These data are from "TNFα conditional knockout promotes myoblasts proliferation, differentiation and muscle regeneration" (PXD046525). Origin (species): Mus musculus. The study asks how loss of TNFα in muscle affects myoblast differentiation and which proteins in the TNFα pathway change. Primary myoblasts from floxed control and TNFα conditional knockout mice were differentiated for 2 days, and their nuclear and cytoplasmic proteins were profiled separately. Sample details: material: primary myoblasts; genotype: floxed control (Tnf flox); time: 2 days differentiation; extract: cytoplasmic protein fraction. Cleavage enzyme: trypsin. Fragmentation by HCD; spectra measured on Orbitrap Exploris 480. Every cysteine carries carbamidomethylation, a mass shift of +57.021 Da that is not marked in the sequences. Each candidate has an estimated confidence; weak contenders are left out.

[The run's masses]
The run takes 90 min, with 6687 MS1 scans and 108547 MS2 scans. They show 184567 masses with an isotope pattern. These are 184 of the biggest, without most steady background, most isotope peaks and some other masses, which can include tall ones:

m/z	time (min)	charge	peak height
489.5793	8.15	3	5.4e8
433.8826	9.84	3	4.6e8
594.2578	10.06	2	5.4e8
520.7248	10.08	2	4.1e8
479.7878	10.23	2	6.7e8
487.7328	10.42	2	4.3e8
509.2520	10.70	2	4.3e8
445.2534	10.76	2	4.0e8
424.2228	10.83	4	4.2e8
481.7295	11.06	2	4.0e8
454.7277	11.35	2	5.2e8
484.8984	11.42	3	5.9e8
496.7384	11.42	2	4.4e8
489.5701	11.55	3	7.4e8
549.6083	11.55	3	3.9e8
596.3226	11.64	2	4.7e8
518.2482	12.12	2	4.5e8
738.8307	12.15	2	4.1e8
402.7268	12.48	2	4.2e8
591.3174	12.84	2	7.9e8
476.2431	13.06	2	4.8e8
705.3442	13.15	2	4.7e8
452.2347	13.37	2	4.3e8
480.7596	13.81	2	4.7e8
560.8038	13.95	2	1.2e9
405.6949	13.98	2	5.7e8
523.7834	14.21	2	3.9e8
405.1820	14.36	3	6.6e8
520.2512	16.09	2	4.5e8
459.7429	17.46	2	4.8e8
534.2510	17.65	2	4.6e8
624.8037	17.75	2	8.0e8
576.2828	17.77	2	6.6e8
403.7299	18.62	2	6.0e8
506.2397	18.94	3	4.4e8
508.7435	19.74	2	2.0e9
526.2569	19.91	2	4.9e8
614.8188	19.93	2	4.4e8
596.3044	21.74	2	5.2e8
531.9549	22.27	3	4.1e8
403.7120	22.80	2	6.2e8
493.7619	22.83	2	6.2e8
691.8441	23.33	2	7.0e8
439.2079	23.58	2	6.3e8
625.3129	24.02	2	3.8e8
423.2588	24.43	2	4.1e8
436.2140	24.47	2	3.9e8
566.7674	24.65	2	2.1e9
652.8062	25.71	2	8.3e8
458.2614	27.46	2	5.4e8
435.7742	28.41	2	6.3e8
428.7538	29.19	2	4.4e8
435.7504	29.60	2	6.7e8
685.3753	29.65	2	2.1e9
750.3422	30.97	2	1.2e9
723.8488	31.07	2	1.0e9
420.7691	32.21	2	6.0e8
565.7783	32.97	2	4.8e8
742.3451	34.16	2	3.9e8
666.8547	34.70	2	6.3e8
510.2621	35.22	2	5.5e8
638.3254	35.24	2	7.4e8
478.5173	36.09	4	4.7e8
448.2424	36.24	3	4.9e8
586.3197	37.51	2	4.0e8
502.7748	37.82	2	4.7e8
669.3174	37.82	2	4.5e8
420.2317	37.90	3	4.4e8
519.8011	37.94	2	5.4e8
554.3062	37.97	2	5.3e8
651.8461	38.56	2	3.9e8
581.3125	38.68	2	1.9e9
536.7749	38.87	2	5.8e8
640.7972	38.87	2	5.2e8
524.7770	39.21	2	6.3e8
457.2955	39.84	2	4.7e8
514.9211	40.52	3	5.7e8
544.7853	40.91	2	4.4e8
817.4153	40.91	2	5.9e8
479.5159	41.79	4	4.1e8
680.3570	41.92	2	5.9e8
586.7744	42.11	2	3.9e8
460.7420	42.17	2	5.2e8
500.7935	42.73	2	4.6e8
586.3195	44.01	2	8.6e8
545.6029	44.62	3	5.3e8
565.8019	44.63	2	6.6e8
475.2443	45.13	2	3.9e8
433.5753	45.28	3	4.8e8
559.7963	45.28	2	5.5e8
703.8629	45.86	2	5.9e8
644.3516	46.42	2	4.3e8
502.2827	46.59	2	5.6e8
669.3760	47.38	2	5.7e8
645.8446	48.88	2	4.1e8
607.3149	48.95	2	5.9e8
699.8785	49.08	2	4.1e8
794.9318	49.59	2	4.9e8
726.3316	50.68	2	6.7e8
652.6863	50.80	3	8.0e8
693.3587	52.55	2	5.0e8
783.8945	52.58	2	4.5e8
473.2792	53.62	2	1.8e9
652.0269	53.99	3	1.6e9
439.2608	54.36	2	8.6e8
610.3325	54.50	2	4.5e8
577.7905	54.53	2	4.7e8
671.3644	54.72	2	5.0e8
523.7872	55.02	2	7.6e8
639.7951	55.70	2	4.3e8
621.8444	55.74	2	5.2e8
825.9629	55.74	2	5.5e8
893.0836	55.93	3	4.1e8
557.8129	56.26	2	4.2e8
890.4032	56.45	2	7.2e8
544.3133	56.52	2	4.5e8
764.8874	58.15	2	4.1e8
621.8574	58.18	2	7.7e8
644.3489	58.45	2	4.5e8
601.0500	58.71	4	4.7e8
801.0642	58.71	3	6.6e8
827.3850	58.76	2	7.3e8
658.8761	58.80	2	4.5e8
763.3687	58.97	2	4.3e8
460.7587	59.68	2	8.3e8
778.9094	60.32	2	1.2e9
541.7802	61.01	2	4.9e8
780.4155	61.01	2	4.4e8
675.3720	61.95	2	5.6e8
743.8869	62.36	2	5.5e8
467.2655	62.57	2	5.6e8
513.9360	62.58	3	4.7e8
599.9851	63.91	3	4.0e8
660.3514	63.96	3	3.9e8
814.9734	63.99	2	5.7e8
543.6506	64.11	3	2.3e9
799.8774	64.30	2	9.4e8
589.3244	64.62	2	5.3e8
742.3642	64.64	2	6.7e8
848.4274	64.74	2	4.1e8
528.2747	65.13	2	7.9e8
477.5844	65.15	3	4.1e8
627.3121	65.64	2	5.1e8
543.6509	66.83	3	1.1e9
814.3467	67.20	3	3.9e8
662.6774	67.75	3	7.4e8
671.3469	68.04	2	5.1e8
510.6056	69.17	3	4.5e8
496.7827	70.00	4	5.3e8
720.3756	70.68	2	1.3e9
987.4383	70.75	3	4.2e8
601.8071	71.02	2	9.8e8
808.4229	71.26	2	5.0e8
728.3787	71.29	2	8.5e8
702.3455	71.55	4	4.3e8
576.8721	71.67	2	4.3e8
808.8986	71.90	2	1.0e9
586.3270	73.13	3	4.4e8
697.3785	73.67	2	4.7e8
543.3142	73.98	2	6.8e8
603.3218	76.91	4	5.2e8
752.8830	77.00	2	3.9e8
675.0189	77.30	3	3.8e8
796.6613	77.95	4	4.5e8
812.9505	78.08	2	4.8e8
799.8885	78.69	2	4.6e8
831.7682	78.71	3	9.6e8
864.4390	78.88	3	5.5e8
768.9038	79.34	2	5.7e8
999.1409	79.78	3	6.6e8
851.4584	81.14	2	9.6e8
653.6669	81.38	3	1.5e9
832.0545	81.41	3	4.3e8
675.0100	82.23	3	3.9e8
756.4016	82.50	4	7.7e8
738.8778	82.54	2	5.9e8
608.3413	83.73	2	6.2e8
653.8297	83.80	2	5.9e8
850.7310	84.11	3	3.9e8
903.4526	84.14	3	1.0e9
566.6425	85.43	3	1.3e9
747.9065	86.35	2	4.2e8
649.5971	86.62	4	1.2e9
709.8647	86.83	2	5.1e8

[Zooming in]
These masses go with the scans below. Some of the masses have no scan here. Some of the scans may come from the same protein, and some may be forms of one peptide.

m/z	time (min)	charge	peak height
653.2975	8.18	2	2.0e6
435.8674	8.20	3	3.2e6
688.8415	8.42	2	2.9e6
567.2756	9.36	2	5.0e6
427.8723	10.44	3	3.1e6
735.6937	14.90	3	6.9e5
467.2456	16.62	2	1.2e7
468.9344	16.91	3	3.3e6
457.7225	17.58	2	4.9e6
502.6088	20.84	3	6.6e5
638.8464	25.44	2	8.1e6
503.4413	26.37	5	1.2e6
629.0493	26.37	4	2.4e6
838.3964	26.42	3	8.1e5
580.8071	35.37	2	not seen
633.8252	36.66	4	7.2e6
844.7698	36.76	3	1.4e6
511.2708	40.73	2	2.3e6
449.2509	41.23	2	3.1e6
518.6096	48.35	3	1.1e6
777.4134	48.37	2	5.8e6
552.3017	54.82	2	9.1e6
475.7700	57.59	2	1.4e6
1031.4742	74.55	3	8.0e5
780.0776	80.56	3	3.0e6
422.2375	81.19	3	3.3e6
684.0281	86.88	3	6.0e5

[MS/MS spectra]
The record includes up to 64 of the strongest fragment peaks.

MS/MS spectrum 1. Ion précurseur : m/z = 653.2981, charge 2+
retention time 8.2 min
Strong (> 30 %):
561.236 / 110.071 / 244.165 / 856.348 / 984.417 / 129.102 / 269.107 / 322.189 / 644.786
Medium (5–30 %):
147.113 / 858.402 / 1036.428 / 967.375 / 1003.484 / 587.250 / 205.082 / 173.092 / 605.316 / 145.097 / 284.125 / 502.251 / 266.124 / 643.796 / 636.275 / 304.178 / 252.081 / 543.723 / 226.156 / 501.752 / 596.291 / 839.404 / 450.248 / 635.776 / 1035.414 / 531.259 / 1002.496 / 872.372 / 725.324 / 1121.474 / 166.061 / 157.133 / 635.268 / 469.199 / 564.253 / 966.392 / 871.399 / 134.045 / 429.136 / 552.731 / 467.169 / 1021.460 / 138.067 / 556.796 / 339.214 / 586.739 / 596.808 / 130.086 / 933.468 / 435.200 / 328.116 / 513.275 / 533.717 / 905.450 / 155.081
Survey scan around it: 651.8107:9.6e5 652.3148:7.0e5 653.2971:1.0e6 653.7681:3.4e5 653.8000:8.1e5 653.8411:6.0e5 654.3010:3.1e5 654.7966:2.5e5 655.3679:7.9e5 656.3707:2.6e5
Best match: ALHQYEECQK (very strong, 99%)
Protein: Surfeit locus protein 2 (Surf2, P09926)
What each peak is: 561.24 is y8++, 110.07 is imm. H, 856.35 is y6, 984.42 is y7, 129.10 is y1-H2O, 322.19 is b3, 644.79 is p-NH3++, 147.11 is y1, 967.38 is y7-NH3, 266.12 is int(HQ), 304.18 is b3-H2O, 596.29 is b5-NH3, 450.25 is b4, 725.32 is b6-NH3, 1121.47 is y8, 157.13 is a2, 564.25 is y4, 966.39 is y7-H2O, 871.40 is b7, 552.73 is y8-NH3++, 130.09 is y1-NH3, 435.20 is y3

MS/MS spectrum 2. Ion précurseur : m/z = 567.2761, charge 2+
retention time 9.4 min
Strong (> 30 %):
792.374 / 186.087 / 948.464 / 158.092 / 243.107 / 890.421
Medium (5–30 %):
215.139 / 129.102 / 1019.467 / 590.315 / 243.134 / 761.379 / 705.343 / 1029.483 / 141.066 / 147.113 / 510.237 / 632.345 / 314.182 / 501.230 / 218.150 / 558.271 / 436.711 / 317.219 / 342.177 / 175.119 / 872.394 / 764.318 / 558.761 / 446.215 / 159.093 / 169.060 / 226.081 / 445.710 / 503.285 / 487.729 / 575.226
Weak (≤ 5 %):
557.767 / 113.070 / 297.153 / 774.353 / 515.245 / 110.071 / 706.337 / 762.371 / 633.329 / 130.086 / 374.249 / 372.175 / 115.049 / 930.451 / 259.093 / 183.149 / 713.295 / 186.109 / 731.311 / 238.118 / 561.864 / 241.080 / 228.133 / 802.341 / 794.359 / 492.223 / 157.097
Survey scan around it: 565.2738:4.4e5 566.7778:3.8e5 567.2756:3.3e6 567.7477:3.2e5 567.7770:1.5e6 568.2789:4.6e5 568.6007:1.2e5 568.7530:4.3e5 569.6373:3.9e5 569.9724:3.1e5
Best match: NAGVSDGSEVAK (very strong, 99%)
Protein: Adenosine 5'-monophosphoramidase HINT2 (Hint2, Q9D0S9)
What each peak is: 792.37 is y8, 186.09 is b2, 948.46 is y10, 158.09 is a2, 243.11 is b3, 129.10 is y1-H2O, 590.32 is y6, 705.34 is y7, 147.11 is y1, 314.18 is a4, 218.15 is y2, 558.27 is p-H2O++, 317.22 is y3, 342.18 is b4, 558.76 is p-NH3++, 169.06 is b2-NH3, 226.08 is b3-NH3, 130.09 is y1-NH3, 930.45 is y10-H2O, 228.13 is int(AGV), 157.10 is int(GV)

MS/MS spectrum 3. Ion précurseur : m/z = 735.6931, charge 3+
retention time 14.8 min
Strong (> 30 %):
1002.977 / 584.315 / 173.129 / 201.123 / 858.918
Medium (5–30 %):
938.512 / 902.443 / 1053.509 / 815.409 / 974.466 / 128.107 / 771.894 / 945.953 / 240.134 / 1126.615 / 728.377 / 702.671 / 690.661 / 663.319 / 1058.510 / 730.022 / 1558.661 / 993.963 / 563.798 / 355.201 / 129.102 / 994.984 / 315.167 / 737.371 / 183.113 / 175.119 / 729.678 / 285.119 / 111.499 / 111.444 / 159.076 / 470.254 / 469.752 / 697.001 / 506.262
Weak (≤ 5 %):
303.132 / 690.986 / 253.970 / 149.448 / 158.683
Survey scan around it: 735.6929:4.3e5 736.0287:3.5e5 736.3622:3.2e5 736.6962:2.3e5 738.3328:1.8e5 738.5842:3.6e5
Best match: VTGGSSSSSSELSTPEKPPSQR (very strong, 99%)
Protein: Hamartin (Tsc1, Q9EP53)
What each peak is: 1002.98 is y20++, 584.32 is y5, 173.13 is a2, 201.12 is b2, 858.92 is y16++, 938.51 is y8, 902.44 is y17++, 1053.51 is y21++, 815.41 is y15++, 974.47 is y19++, 771.89 is y14++, 945.95 is y18++, 240.13 is b3-H2O, 728.38 is y13++, 702.67 is y21+++, 730.02 is p-NH3+++, 993.96 is y20-H2O++, 563.80 is y10++, 315.17 is b4, 183.11 is b2-H2O, 175.12 is y1, 729.68 is p-H2O+++, 159.08 is int(TG), 470.25 is y8++ 13C, 469.75 is y8++, 303.13 is int(TGGS)

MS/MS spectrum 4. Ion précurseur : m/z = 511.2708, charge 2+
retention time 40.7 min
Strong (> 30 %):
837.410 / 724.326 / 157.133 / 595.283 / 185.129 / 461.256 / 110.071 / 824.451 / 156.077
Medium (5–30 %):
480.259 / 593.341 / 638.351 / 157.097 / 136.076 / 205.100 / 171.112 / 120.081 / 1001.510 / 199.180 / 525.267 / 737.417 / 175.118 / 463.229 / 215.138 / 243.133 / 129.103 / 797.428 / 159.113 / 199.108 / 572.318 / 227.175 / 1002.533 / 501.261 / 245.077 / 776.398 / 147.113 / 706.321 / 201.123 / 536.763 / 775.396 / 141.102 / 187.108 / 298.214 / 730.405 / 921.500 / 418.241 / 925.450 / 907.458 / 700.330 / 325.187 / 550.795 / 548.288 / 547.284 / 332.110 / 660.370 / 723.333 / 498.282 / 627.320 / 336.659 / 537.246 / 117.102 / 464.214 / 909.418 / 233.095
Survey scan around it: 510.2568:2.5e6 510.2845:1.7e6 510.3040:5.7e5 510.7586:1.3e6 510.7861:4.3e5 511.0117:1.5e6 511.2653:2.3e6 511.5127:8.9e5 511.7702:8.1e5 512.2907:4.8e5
Best match: ALLEDGTFR (strong, 85%)
Protein: NmrA-like family domain-containing protein 1 (Nmral1, Q8K2T1)
What each peak is: 837.41 is y7, 724.33 is y6, 157.13 is a2, 595.28 is y5, 185.13 is b2, 480.26 is y4, 120.08 is imm. F, 175.12 is y1, 463.23 is y4-NH3, 706.32 is y6-H2O, 298.21 is b3

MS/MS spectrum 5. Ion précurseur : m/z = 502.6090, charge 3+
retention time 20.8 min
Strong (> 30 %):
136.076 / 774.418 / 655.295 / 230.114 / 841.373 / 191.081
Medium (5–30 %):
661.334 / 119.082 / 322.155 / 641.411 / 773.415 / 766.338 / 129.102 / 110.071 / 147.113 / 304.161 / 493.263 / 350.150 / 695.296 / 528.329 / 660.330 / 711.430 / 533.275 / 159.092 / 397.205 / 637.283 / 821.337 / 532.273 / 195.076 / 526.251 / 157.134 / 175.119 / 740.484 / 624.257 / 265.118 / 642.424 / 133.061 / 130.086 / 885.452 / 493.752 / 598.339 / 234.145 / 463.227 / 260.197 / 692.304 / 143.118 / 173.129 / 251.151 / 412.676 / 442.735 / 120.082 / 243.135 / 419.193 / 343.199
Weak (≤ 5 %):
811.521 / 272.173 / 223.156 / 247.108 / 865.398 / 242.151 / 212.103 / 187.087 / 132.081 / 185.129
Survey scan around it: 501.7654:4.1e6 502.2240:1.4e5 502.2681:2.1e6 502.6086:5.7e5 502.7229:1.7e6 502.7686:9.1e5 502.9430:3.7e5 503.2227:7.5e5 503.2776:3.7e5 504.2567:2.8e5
Best match: HIEDEAAVLQRPK (very strong, 99%)
Protein: Protein arginine N-methyltransferase 9 (Prmt9, Q3U3W5)
What each peak is: 641.41 is y5, 766.34 is b7, 129.10 is y1-H2O, 110.07 is imm. H, 147.11 is y1, 695.30 is b6, 528.33 is y4, 740.48 is y6, 624.26 is b5, 130.09 is y1-NH3, 251.15 is b2, 811.52 is y7, 223.16 is a2, 865.40 is b8

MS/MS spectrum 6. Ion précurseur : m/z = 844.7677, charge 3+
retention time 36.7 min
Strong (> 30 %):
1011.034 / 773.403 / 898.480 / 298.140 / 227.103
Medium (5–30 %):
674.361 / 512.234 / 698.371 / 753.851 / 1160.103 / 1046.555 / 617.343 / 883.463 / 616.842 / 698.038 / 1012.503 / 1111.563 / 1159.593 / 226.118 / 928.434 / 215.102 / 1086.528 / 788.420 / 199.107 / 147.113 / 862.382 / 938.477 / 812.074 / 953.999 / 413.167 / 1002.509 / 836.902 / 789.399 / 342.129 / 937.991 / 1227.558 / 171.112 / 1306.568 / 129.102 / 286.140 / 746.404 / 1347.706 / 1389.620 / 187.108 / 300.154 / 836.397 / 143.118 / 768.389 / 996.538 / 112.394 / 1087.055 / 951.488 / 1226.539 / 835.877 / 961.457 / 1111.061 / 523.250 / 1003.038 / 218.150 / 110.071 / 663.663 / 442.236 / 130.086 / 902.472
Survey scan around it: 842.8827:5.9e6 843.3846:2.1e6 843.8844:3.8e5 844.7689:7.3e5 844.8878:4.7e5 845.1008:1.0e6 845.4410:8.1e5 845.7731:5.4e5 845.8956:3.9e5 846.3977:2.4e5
Best match: VDPEAPQPTHIDVHIHQESALAK (very strong, 99%)
Protein: Transmembrane protein 176A (Tmem176a, Q9DCS1)
What each peak is: 1011.03 is y18++, 773.40 is y21+++, 898.48 is y16++, 298.14 is int(PEA), 674.36 is y12++, 512.23 is b5, 1160.10 is y21++ 13C, 1046.56 is y19++, 617.34 is y11++ 13C, 883.46 is y8, 616.84 is y11++, 1111.56 is y20++ 13C, 1159.59 is y21++, 215.10 is b2, 147.11 is y1, 954.00 is y17-NH3++, 413.17 is int(DPEA), 1002.51 is y18-NH3++, 342.13 is int(DPE), 129.10 is y1-H2O, 746.40 is y7, 1347.71 is y12, 187.11 is a2, 996.54 is y9, 1111.06 is y20++, 523.25 is int(PEAPQ), 218.15 is y2, 110.07 is imm. H, 442.24 is y8++, 130.09 is y1-NH3

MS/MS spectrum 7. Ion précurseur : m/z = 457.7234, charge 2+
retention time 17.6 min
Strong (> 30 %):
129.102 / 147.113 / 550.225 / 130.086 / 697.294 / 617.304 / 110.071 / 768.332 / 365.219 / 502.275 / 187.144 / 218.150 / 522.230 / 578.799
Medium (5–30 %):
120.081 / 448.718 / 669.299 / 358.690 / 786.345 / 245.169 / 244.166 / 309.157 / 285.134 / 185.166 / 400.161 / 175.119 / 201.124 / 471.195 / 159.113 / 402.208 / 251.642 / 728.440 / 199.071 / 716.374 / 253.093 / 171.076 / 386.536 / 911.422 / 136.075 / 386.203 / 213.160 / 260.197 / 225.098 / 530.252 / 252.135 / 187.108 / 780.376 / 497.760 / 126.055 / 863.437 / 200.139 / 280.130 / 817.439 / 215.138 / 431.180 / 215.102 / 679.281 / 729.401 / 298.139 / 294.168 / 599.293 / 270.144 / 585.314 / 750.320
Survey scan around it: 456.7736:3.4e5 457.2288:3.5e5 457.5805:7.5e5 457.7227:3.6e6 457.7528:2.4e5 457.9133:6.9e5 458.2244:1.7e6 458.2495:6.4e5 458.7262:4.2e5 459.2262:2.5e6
Best match: (-17.03)-QSVDHFAK (very strong, 99%)
Protein: eIF5-mimic protein 1 (Bzw2, Q91VK1)
What each peak is: 129.10 is y1-H2O, 147.11 is y1, 550.23 is b5, 130.09 is y1-NH3, 697.29 is b6, 617.30 is y5, 110.07 is imm. H, 768.33 is b7, 365.22 is y3, 502.28 is y4, 218.15 is y2, 522.23 is a5, 120.08 is imm. F, 448.72 is p-H2O++, 669.30 is a6, 358.69 is y6++, 309.16 is y5++, 285.13 is int(HF), 400.16 is int(DHF), 201.12 is y2-NH3, 159.11 is int(SV-CO), 402.21 is y7++, 251.64 is y4++, 199.07 is b2, 716.37 is y6, 253.09 is int(DH), 171.08 is a2, 225.10 is int(DH-CO), 187.11 is int(SV), 200.14 is y2-H2O, 280.13 is b3-H2O, 215.10 is int(VD), 679.28 is b6-H2O, 298.14 is b3, 599.29 is y5-H2O, 270.14 is a3, 750.32 is b7-H2O

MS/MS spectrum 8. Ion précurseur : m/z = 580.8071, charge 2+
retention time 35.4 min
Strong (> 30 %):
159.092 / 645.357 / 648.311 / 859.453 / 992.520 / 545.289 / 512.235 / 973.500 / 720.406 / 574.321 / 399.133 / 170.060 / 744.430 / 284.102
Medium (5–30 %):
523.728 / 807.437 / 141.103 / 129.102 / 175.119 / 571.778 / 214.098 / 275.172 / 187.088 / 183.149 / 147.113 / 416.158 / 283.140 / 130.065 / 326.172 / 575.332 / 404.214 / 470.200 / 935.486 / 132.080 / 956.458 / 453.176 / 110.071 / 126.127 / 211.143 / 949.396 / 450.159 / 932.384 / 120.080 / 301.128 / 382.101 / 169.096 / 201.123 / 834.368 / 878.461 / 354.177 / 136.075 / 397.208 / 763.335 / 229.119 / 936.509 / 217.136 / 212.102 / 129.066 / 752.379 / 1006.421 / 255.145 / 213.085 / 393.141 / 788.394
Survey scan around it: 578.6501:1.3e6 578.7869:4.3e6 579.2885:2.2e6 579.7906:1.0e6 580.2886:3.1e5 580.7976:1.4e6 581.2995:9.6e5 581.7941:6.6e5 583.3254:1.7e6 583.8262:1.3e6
Best match: APGGASPTIFSR (very strong, 99%)
Protein: Adenosine 5'-monophosphoramidase HINT2 (Hint2, Q9D0S9)
What each peak is: 992.52 is y10, 545.29 is y11++, 720.41 is y6, 807.44 is y7, 141.10 is a2, 175.12 is y1, 283.14 is b4, 404.21 is y7++, 935.49 is y9, 120.08 is imm. F, 169.10 is b2, 878.46 is y8, 354.18 is b5, 212.10 is int(PGG), 752.38 is b9, 255.15 is a4

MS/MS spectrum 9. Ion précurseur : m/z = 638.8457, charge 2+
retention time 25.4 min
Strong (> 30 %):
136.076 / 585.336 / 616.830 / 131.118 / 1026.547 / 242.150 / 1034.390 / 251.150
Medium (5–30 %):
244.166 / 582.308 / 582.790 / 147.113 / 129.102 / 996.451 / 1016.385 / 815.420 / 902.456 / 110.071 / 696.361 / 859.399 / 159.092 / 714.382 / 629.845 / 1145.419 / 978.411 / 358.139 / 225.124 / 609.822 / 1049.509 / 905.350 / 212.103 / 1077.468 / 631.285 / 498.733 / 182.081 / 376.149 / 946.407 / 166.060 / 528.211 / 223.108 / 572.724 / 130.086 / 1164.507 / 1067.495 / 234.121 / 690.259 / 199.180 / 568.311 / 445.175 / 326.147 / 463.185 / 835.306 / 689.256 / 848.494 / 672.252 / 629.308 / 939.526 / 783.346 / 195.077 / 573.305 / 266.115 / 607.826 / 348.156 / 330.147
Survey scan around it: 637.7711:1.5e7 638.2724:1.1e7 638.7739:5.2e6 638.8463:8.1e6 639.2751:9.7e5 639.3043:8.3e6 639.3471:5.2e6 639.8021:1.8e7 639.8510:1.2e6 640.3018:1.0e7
Best match: LHSEELGGPPLK (strong, 90%)
Protein: NGFI-A-binding protein 2 (Nab2, Q61127)
What each peak is: 1026.55 is y10, 251.15 is b2, 582.31 is y11++, 147.11 is y1, 129.10 is y1-H2O, 110.07 is imm. H, 629.85 is p-H2O++, 130.09 is y1-NH3, 573.31 is y11-H2O++

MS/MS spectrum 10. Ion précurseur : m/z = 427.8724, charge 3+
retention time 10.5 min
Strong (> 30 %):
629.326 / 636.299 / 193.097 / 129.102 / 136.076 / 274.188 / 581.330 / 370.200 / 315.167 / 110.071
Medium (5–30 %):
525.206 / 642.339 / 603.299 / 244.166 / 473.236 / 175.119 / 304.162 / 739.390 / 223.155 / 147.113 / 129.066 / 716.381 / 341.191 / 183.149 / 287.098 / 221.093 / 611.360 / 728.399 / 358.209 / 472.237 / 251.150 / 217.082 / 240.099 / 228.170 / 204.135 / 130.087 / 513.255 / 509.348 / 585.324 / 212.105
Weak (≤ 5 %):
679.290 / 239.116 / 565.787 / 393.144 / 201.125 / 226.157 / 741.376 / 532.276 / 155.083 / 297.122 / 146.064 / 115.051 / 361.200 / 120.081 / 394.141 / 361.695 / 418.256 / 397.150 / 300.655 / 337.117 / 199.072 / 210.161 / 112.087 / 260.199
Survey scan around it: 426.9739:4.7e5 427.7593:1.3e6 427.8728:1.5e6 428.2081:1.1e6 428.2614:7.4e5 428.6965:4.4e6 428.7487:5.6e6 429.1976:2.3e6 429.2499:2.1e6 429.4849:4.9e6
Best match: QQGGGDPGLMHGK (very strong, 99%)
Protein: Retinol dehydrogenase 14 (Rdh14, Q9ERI6)
What each peak is: 129.10 is y1-H2O, 370.20 is y7++, 110.07 is imm. H, 525.21 is b6-H2O, 642.34 is y6, 739.39 is y7, 147.11 is y1, 341.19 is y3, 287.10 is int(GGGD), 472.24 is y4, 240.10 is b2-NH3, 204.14 is y2, 130.09 is y1-NH3, 513.26 is y11++, 585.32 is y5, 679.29 is b8-H2O, 239.12 is b2-H2O, 297.12 is b3-NH3

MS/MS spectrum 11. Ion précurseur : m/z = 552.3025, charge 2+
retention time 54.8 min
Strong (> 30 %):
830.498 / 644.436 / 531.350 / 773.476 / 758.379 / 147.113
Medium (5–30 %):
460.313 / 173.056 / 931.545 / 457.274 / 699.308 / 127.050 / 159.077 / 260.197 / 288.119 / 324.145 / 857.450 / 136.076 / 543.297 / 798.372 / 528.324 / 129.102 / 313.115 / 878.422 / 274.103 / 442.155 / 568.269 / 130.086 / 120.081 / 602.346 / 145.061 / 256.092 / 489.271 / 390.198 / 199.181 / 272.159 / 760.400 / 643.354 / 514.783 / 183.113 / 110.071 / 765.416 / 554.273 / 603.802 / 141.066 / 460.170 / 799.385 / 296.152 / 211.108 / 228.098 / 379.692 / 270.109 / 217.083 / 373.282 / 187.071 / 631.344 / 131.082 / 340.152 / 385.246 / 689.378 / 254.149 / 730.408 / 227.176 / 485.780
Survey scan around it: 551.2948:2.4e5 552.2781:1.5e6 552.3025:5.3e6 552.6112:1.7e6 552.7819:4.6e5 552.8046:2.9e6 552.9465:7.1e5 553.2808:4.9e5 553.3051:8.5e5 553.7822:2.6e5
Best match: GDTGEIASLLK (very strong, 99%)
Protein: NGFI-A-binding protein 2 (Nab2, Q61127)
What each peak is: 830.50 is y8, 644.44 is y6, 531.35 is y5, 773.48 is y7, 147.11 is y1, 460.31 is y4, 173.06 is b2, 931.55 is y9, 457.27 is y9-H2O++, 159.08 is int(TG), 260.20 is y2, 288.12 is int(TGE), 543.30 is p-H2O++, 129.10 is y1-H2O, 313.12 is b4-H2O, 274.10 is b3, 442.16 is b5-H2O, 130.09 is y1-NH3, 145.06 is a2, 256.09 is b3-H2O, 199.18 is int(LL-CO), 272.16 is int(IAS), 514.78 is y10-H2O++, 141.07 is int(TG-H2O), 460.17 is b5, 270.11 is int(TGE-H2O), 217.08 is int(DT), 373.28 is y3, 187.07 is int(GE), 131.08 is int(TG-CO), 385.25 is int(IASL), 254.15 is int(IAS-H2O), 227.18 is int(LL)

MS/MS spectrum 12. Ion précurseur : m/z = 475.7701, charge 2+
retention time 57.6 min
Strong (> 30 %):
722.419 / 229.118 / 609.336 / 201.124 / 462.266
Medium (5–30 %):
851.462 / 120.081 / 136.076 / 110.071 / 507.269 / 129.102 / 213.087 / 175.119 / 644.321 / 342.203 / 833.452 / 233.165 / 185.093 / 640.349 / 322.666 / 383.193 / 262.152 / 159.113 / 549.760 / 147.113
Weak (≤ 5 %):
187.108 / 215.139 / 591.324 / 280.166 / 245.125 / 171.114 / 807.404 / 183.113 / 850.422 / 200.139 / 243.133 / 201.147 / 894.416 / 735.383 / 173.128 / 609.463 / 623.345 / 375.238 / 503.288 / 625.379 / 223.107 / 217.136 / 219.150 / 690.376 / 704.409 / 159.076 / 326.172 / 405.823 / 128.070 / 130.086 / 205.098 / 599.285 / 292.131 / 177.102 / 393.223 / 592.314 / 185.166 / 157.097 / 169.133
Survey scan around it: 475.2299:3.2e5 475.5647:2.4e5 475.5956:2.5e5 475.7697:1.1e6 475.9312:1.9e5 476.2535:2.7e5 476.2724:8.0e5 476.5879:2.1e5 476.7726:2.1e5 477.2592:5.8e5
Best match: VELFSLSR (very strong, 99%)
Protein: NGFI-A-binding protein 2 (Nab2, Q61127)
What each peak is: 722.42 is y6, 229.12 is b2, 609.34 is y5, 201.12 is a2, 462.27 is y4, 851.46 is y7, 120.08 is imm. F, 175.12 is y1, 342.20 is b3, 833.45 is y7-H2O, 262.15 is y2, 215.14 is int(EL-CO), 591.32 is y5-H2O, 245.13 is y2-NH3, 243.13 is int(EL), 375.24 is y3, 704.41 is y6-H2O, 592.31 is y5-NH3

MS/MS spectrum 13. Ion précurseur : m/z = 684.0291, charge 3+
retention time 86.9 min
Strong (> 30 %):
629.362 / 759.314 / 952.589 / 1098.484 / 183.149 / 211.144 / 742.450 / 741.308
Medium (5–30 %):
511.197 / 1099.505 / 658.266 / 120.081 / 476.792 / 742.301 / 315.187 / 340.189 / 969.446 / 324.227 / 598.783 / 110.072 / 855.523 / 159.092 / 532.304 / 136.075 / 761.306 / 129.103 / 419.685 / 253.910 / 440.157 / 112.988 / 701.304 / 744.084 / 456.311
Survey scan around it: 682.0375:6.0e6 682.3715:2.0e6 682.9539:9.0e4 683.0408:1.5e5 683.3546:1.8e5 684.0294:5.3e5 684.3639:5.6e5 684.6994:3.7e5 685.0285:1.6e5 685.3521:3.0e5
Best match: (+42.01)-MEHAFTPLEPLLPTGNLK (very strong, 99%)
Protein: Thiamine pyrophosphokinase 1 (Tpk1, Q9R0M5)
What each peak is: 629.36 is y6, 759.31 is b6, 952.59 is y9, 1098.48 is b9, 183.15 is int(PL-CO), 211.14 is int(PL), 742.45 is y7, 741.31 is b6-H2O, 511.20 is b4, 658.27 is b5, 120.08 is imm. F, 476.79 is y9++, 315.19 is y6++, 340.19 is int(PLE), 969.45 is b8, 324.23 is int(PLL), 110.07 is imm. H, 855.52 is y8, 532.30 is y5, 129.10 is y1-H2O, 419.69 is b7-H2O++, 440.16 is b3

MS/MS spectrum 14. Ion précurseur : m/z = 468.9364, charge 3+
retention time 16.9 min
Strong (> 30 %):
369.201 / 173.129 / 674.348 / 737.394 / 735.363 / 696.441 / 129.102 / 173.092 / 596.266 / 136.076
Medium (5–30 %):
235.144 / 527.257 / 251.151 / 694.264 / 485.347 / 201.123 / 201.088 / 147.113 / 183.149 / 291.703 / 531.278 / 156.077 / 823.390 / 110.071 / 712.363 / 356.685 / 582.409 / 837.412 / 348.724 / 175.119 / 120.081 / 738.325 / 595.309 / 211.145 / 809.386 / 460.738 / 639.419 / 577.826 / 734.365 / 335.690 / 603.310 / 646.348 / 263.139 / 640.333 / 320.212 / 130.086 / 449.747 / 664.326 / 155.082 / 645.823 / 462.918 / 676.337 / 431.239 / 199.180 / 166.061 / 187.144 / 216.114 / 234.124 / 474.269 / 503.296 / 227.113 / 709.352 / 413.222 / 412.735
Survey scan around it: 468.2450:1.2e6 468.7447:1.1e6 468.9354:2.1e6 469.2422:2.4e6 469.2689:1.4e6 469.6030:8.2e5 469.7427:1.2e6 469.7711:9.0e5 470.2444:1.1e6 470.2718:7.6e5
Compared with scan 9, the neutral mass is about 128.11 Da heavier. The peaks in common include scan 9's b2 and y1. Shifted by that mass, divided by the ion's charge: scan 9's y11++ to 646.35 (y12++ here).
Best match: LHSEELGGPPLKK (strong, 90%)
Protein: NGFI-A-binding protein 2 (Nab2, Q61127)
What each peak is: 696.44 is y7, 129.10 is y1-H2O, 596.27 is b5, 251.15 is b2, 485.35 is y4, 147.11 is y1, 291.70 is y5++, 823.39 is b8, 110.07 is imm. H, 348.72 is y7++, 639.42 is y6, 577.83 is y11++, 646.35 is y12++, 320.21 is y6++, 130.09 is y1-NH3, 431.24 is y12+++, 709.35 is b6

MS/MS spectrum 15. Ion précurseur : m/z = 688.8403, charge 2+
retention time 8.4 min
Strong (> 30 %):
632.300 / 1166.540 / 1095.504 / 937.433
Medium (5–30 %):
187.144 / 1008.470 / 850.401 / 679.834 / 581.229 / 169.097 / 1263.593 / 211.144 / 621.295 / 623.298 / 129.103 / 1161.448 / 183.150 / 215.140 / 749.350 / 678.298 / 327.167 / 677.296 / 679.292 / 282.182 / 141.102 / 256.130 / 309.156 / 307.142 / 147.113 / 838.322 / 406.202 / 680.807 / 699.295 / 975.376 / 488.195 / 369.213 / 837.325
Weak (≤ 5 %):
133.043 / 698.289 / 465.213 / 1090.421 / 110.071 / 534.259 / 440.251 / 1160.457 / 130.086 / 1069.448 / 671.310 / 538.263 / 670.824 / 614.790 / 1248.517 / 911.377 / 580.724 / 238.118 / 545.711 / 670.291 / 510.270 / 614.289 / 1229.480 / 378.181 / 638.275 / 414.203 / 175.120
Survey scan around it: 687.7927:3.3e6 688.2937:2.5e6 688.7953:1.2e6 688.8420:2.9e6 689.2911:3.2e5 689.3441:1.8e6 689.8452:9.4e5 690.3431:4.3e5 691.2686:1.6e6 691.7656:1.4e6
Best match: IPASASTQSQGSSR (very strong, 99%)
Protein: Transmembrane protein 176A (Tmem176a, Q9DCS1)
What each peak is: 632.30 is y13++, 1166.54 is y12, 1095.50 is y11, 937.43 is y9, 1008.47 is y10, 850.40 is y8, 679.83 is p-H2O++, 169.10 is int(PA), 1263.59 is y13, 211.14 is b2, 621.30 is y6, 623.30 is y13-H2O++, 183.15 is a2, 749.35 is y7, 327.17 is int(PASA), 282.18 is b3, 141.10 is int(PA-CO), 256.13 is int(PAS), 406.20 is y4, 369.21 is b4, 534.26 is y5, 440.25 is b5, 238.12 is int(PAS-H2O), 175.12 is y1

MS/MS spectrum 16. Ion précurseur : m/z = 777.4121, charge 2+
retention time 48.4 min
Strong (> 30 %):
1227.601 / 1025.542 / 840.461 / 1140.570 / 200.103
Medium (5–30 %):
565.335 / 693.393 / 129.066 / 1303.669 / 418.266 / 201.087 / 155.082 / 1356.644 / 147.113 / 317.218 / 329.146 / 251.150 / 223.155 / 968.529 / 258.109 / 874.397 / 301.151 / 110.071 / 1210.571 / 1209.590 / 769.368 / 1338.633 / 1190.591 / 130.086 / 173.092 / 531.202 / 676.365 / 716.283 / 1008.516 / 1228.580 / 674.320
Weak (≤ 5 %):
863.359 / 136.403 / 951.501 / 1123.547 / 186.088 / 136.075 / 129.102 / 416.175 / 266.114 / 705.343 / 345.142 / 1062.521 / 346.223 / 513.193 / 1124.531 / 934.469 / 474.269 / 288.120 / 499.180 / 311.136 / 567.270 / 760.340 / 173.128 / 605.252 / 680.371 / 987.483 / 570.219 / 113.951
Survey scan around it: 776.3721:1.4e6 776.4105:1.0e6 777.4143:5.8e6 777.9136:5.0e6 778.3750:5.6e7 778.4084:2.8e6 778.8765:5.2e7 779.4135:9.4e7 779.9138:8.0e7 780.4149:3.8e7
Best match: HILQQTLMDEGLR (strong, 90%)
Protein: NGFI-A-binding protein 2 (Nab2, Q61127)
What each peak is: 1303.67 is y11, 251.15 is b2, 223.16 is a2, 110.07 is imm. H, 1209.59 is b10, 1190.59 is y10, 1062.52 is y9, 346.22 is b3-H2O, 934.47 is y8, 474.27 is y4
Probably co-isolated: AGAESDGQFQFTGIK/2 at m/z 778.37, with 129.07 is b2, 147.11 is y1, 200.10 is b3, 317.22 is y3, 329.15 is b4, 416.18 is b5, 418.27 is y4, 531.20 is b6, 565.34 is y5, 693.39 is y6, 716.28 is b8, 840.46 is y7, 863.36 is b9, 1025.54 is y9, 1140.57 is y10, 1227.60 is y11, 1356.64 is y12

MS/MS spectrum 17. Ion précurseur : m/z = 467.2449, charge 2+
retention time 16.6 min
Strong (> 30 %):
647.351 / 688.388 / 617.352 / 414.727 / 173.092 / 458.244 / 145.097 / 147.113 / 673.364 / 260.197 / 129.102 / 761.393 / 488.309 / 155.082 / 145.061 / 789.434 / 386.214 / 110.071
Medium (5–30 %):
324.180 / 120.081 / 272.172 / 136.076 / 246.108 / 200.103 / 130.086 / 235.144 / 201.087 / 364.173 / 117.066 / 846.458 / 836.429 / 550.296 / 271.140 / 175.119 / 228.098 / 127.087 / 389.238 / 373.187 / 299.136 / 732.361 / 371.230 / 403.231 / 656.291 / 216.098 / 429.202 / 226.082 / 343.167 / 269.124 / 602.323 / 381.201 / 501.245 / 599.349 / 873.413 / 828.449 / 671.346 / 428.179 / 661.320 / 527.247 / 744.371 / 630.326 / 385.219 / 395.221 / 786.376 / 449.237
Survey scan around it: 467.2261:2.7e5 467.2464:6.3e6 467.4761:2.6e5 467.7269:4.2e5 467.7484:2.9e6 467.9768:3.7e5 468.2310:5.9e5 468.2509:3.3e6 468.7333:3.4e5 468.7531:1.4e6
Best match: ATNPFQQK (very strong, 99%)
Protein: Protein tweety homolog 3 (Ttyh3, Q6P5F7)
What each peak is: 647.35 is y5, 173.09 is b2, 145.10 is a2, 147.11 is y1, 129.10 is y1-H2O, 761.39 is y6, 155.08 is b2-H2O, 324.18 is y5++, 120.08 is imm. F, 130.09 is y1-NH3, 550.30 is y4, 373.19 is int(PFQ), 403.23 is y3, 269.12 is b3-H2O, 381.20 is y6++, 501.25 is int(PFQQ), 744.37 is y6-NH3, 630.33 is y5-NH3, 385.22 is y3-H2O

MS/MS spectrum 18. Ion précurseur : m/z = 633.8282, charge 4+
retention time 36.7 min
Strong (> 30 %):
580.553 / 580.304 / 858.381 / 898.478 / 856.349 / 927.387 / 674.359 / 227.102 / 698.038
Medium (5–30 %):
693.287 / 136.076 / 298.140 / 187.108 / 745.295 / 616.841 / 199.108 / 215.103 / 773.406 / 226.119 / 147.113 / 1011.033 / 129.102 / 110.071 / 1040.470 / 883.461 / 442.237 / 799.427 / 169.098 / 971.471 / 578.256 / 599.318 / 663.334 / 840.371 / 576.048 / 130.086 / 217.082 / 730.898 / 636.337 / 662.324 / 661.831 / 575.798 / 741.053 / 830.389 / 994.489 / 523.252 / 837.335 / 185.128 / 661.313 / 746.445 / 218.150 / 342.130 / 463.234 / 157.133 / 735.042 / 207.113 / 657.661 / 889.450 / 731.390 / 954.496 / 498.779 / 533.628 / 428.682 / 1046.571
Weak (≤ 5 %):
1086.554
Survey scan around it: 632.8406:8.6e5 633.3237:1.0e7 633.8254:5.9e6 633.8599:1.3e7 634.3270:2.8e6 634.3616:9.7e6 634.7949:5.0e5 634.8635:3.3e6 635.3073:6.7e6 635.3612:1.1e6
Same neutral mass as scan 6, in a different charge state and at about the same time. The peaks in common include scan 6's y2, y8, y8++, y11++, y12++, y16++, y18++ and y21+++.
Best match: VDPEAPQPTHIDVHIHQESALAK (very strong, 99%)
Protein: Transmembrane protein 176A (Tmem176a, Q9DCS1)
What each peak is: 580.55 is y21++++ 13C, 580.30 is y21++++, 898.48 is y16++, 674.36 is y12++, 698.04 is y19+++, 298.14 is int(PEA), 187.11 is a2, 616.84 is y11++, 215.10 is b2, 773.41 is y21+++, 147.11 is y1, 1011.03 is y18++, 129.10 is y1-H2O, 110.07 is imm. H, 883.46 is y8, 442.24 is y8++, 799.43 is y14++, 599.32 is y16+++, 130.09 is y1-NH3, 730.90 is y13++, 741.05 is y20+++, 523.25 is int(PEAPQ), 218.15 is y2, 342.13 is int(DPE), 498.78 is y9++
Probably co-isolated: DKEAEDGIIAYDDCGVK/3 at m/z 633.29, with 463.23 is y4, 693.29 is y6, 856.35 is y7, 858.38 is b8, 927.39 is y8, 971.47 is b9, 1040.47 is y9

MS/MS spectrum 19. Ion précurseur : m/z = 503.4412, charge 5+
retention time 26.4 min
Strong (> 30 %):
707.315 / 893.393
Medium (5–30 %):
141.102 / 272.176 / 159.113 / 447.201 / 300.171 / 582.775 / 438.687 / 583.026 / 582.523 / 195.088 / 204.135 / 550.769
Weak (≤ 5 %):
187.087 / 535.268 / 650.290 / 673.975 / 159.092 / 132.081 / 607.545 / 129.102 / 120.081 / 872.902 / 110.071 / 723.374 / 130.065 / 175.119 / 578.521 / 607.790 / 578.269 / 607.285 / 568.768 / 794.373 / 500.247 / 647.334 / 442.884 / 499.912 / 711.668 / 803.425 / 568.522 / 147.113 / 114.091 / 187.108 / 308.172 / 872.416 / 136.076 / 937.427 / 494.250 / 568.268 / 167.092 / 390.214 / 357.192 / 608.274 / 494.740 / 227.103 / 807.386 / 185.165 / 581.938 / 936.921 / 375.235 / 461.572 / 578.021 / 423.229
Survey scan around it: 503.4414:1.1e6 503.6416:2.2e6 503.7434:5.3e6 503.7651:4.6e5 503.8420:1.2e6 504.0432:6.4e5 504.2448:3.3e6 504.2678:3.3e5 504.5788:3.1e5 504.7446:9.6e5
Best match: SVGHIFEMDDHDAQKEEEIRK (strong, 90%)
Protein: NGFI-A-binding protein 2 (Nab2, Q61127)
What each peak is: 159.11 is a2, 673.98 is y16+++, 129.10 is y1-H2O, 120.08 is imm. F, 110.07 is imm. H, 500.25 is y12+++ 13C, 499.91 is y12+++, 711.67 is y17+++, 803.43 is y6, 147.11 is y1, 187.11 is b2, 937.43 is y15++ 13C, 581.94 is y14+++, 936.92 is y15++, 461.57 is y11+++
Probably co-isolated: IWGDCTVR/2 at m/z 503.74, with 175.12 is y1, 300.17 is b2, 357.19 is b3, 375.24 is y3, 535.27 is y4, 650.29 is y5, 707.32 is y6, 893.39 is y7

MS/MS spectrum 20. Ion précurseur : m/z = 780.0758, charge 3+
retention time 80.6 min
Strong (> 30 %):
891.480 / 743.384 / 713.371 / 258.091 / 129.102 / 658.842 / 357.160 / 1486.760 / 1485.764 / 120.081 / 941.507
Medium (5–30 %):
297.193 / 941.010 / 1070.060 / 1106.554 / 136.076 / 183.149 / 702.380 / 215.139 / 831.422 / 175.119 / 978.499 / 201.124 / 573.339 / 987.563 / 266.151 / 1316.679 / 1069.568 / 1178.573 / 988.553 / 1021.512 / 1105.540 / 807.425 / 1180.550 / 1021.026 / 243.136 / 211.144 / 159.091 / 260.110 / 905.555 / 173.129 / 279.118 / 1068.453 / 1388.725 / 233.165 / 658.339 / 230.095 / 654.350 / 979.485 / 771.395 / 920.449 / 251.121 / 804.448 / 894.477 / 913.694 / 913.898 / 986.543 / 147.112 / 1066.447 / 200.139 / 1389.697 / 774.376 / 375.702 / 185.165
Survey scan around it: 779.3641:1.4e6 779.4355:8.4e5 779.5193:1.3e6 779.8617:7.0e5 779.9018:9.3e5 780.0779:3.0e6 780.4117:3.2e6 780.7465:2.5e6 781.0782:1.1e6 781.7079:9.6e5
Best match: LSPCVPAKPPLAEFEEGLLDR (very strong, 99%)
Protein: NGFI-A-binding protein 2 (Nab2, Q61127)
What each peak is: 891.48 is y16++, 743.38 is y13++, 713.37 is y19+++, 357.16 is int(PCV), 1486.76 is y13 13C, 1485.76 is y13, 120.08 is imm. F, 941.51 is y17++ 13C, 297.19 is int(PAK), 941.01 is y17++, 702.38 is y6, 831.42 is y7, 175.12 is y1, 978.50 is y8, 201.12 is b2, 573.34 is y5, 1178.57 is y10, 807.43 is y14++, 1021.03 is y18++, 173.13 is a2, 1388.73 is y12

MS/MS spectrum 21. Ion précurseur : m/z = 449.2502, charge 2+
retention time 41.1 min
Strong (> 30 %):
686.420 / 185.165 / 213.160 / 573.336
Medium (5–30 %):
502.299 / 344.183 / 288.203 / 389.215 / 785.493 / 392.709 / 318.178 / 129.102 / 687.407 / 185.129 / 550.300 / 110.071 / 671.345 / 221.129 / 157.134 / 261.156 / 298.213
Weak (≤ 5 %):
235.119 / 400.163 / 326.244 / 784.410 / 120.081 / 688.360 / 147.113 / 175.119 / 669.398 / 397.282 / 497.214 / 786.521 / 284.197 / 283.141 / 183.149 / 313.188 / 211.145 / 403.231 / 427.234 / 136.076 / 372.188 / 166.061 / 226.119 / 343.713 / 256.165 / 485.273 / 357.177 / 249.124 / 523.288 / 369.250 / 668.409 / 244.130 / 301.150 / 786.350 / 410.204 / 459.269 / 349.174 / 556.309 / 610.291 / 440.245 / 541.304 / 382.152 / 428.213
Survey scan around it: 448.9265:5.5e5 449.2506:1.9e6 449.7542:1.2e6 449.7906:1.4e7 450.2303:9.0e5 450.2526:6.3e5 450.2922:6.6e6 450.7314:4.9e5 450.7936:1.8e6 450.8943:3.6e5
Best match: LPHFDLR (very strong, 99%)
Protein: Protein tweety homolog 3 (Ttyh3, Q6P5F7)
What each peak is: 344.18 is y5++, 288.20 is y2, 392.71 is y6++, 550.30 is y4, 110.07 is imm. H, 784.41 is y6, 120.08 is imm. F, 175.12 is y1, 183.15 is a2, 211.15 is b2, 403.23 is y3, 440.25 is p-H2O++

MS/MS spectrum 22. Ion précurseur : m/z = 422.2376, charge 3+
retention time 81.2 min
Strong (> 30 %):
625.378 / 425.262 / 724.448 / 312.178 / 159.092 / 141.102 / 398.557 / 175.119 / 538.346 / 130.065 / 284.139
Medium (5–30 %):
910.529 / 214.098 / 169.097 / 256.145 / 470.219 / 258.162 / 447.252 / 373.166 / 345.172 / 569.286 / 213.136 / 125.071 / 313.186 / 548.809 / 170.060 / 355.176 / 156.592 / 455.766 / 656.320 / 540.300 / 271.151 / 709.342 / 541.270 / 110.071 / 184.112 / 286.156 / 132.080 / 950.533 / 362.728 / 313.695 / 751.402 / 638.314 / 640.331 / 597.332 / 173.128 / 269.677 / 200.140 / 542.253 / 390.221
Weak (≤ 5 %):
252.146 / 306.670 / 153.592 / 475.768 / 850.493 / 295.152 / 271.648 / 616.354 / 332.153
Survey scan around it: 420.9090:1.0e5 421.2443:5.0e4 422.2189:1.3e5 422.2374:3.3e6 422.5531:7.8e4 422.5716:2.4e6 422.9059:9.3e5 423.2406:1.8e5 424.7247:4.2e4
Best match: APWWVSLLHR (very strong, 99%)
Protein: Protein tweety homolog 3 (Ttyh3, Q6P5F7)
What each peak is: 625.38 is y5, 425.26 is y3, 724.45 is y6, 312.18 is y2, 159.09 is imm. W, 141.10 is a2, 398.56 is y9+++, 175.12 is y1, 538.35 is y4, 284.14 is int(PW), 910.53 is y7, 169.10 is b2, 256.15 is int(PW-CO), 470.22 is int(PWW), 258.16 is int(WV-CO), 447.25 is y7-NH3++, 373.17 is int(WW), 345.17 is int(WW-CO), 569.29 is int(PWWV), 213.14 is y3++, 548.81 is y8++, 355.18 is b3, 156.59 is y2++, 455.77 is y7++, 656.32 is int(PWWVS), 540.30 is y8-NH3++, 709.34 is b6-H2O, 110.07 is imm. H, 286.16 is int(WV), 362.73 is y6++, 640.33 is b5, 597.33 is y9++, 269.68 is y4++, 295.15 is y2-NH3

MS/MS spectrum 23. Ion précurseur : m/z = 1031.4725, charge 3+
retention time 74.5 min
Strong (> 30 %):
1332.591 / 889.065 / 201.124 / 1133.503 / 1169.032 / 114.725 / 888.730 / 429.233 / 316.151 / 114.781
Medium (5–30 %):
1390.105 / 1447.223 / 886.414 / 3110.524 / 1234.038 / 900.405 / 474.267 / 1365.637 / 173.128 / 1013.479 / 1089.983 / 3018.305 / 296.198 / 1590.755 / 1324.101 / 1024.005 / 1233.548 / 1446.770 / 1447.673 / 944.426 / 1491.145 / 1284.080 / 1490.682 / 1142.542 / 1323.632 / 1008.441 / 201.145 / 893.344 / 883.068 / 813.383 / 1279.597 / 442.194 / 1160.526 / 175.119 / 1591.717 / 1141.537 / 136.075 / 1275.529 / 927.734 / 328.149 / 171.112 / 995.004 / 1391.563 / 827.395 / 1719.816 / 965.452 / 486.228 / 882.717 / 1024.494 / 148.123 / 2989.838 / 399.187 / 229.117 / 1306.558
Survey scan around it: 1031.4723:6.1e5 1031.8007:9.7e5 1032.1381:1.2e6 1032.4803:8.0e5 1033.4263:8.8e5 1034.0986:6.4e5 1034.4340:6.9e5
Best match: ISLDPTEASYEDGYSVSHQLSACFPYR (very strong, 99%)
Protein: Hamartin (Tsc1, Q9EP53)
What each peak is: 1332.59 is y23++, 201.12 is b2, 1133.50 is y19++, 1169.03 is y20++, 429.23 is b4, 316.15 is int(SLD), 1390.11 is y24++, 886.41 is y15++, 900.41 is y7, 1365.64 is y11, 173.13 is a2, 1013.48 is y8, 1089.98 is y18++, 296.20 is b3-H2O, 1233.55 is y21++, 1447.67 is y12-NH3, 1284.08 is y22++, 1142.54 is y9 13C, 1008.44 is y17++, 813.38 is y6, 442.19 is y7-NH3++, 175.12 is y1, 1141.54 is y9, 136.08 is imm. Y, 1275.53 is y22-NH3++, 328.15 is int(PTE), 399.19 is int(PTEA), 229.12 is int(LD)

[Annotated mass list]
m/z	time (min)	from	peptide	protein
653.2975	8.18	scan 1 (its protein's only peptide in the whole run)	ALHQYEECQK	Surf2 (rests on one peptide)
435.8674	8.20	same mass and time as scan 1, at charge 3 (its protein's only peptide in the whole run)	ALHQYEECQK	Surf2 (rests on one peptide)
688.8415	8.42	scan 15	IPASASTQSQGSSR	Tmem176a
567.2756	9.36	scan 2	NAGVSDGSEVAK	Hint2
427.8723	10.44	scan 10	QQGGGDPGLMHGK	Rdh14
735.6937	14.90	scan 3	VTGGSSSSSSELSTPEKPPSQR	Tsc1
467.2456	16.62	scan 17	ATNPFQQK	Ttyh3
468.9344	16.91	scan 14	LHSEELGGPPLKK	Nab2
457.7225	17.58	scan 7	(-17.03)-QSVDHFAK	Bzw2
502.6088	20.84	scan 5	HIEDEAAVLQRPK	Prmt9
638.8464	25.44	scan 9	LHSEELGGPPLK	Nab2
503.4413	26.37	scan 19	SVGHIFEMDDHDAQKEEEIRK	Nab2
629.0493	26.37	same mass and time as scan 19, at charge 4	SVGHIFEMDDHDAQKEEEIRK	Nab2
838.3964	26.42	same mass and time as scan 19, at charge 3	SVGHIFEMDDHDAQKEEEIRK	Nab2
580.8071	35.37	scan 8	APGGASPTIFSR	Hint2
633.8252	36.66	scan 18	VDPEAPQPTHIDVHIHQESALAK	Tmem176a
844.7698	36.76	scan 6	VDPEAPQPTHIDVHIHQESALAK	Tmem176a
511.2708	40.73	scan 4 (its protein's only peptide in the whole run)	ALLEDGTFR	Nmral1 (rests on one peptide)
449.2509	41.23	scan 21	LPHFDLR	Ttyh3
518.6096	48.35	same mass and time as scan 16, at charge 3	HILQQTLMDEGLR	Nab2
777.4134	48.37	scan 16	HILQQTLMDEGLR	Nab2
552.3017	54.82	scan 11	GDTGEIASLLK	Nab2
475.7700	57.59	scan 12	VELFSLSR	Nab2
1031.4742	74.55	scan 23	ISLDPTEASYEDGYSVSHQLSACFPYR	Tsc1
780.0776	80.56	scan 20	LSPCVPAKPPLAEFEEGLLDR	Nab2
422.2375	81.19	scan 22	APWWVSLLHR	Ttyh3
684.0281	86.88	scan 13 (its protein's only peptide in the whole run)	(+42.01)-MEHAFTPLEPLLPTGNLK	Tpk1 (rests on one peptide)

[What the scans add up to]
- Scans 2 and 8: 2 peptides of Adenosine 5'-monophosphoramidase HINT2 (Hint2, Q9D0S9). These scans cover residues 31-42 and 47-58 of its 163 residues.
- Scans 3 and 23: 2 peptides of Hamartin (Tsc1, Q9EP53). These scans cover residues 262-288 and 1031-1052 of its 1161 residues.
- Scans 6, 15 and 18: 2 peptides of Transmembrane protein 176A (Tmem176a, Q9DCS1). These scans cover residues 13-35 and 46-59 of its 244 residues.
- Scans 9, 11, 12, 14, 16, 19 and 20: 7 peptides of NGFI-A-binding protein 2 (Nab2, Q61127). These scans cover residues 259-269, 277-297, 341-348, 365-377, 453-465 and 478-498 of its 525 residues.
- Scans 17, 21 and 22: 3 peptides of Protein tweety homolog 3 (Ttyh3, Q6P5F7). These scans cover residues 8-24 and 303-310 of its 524 residues.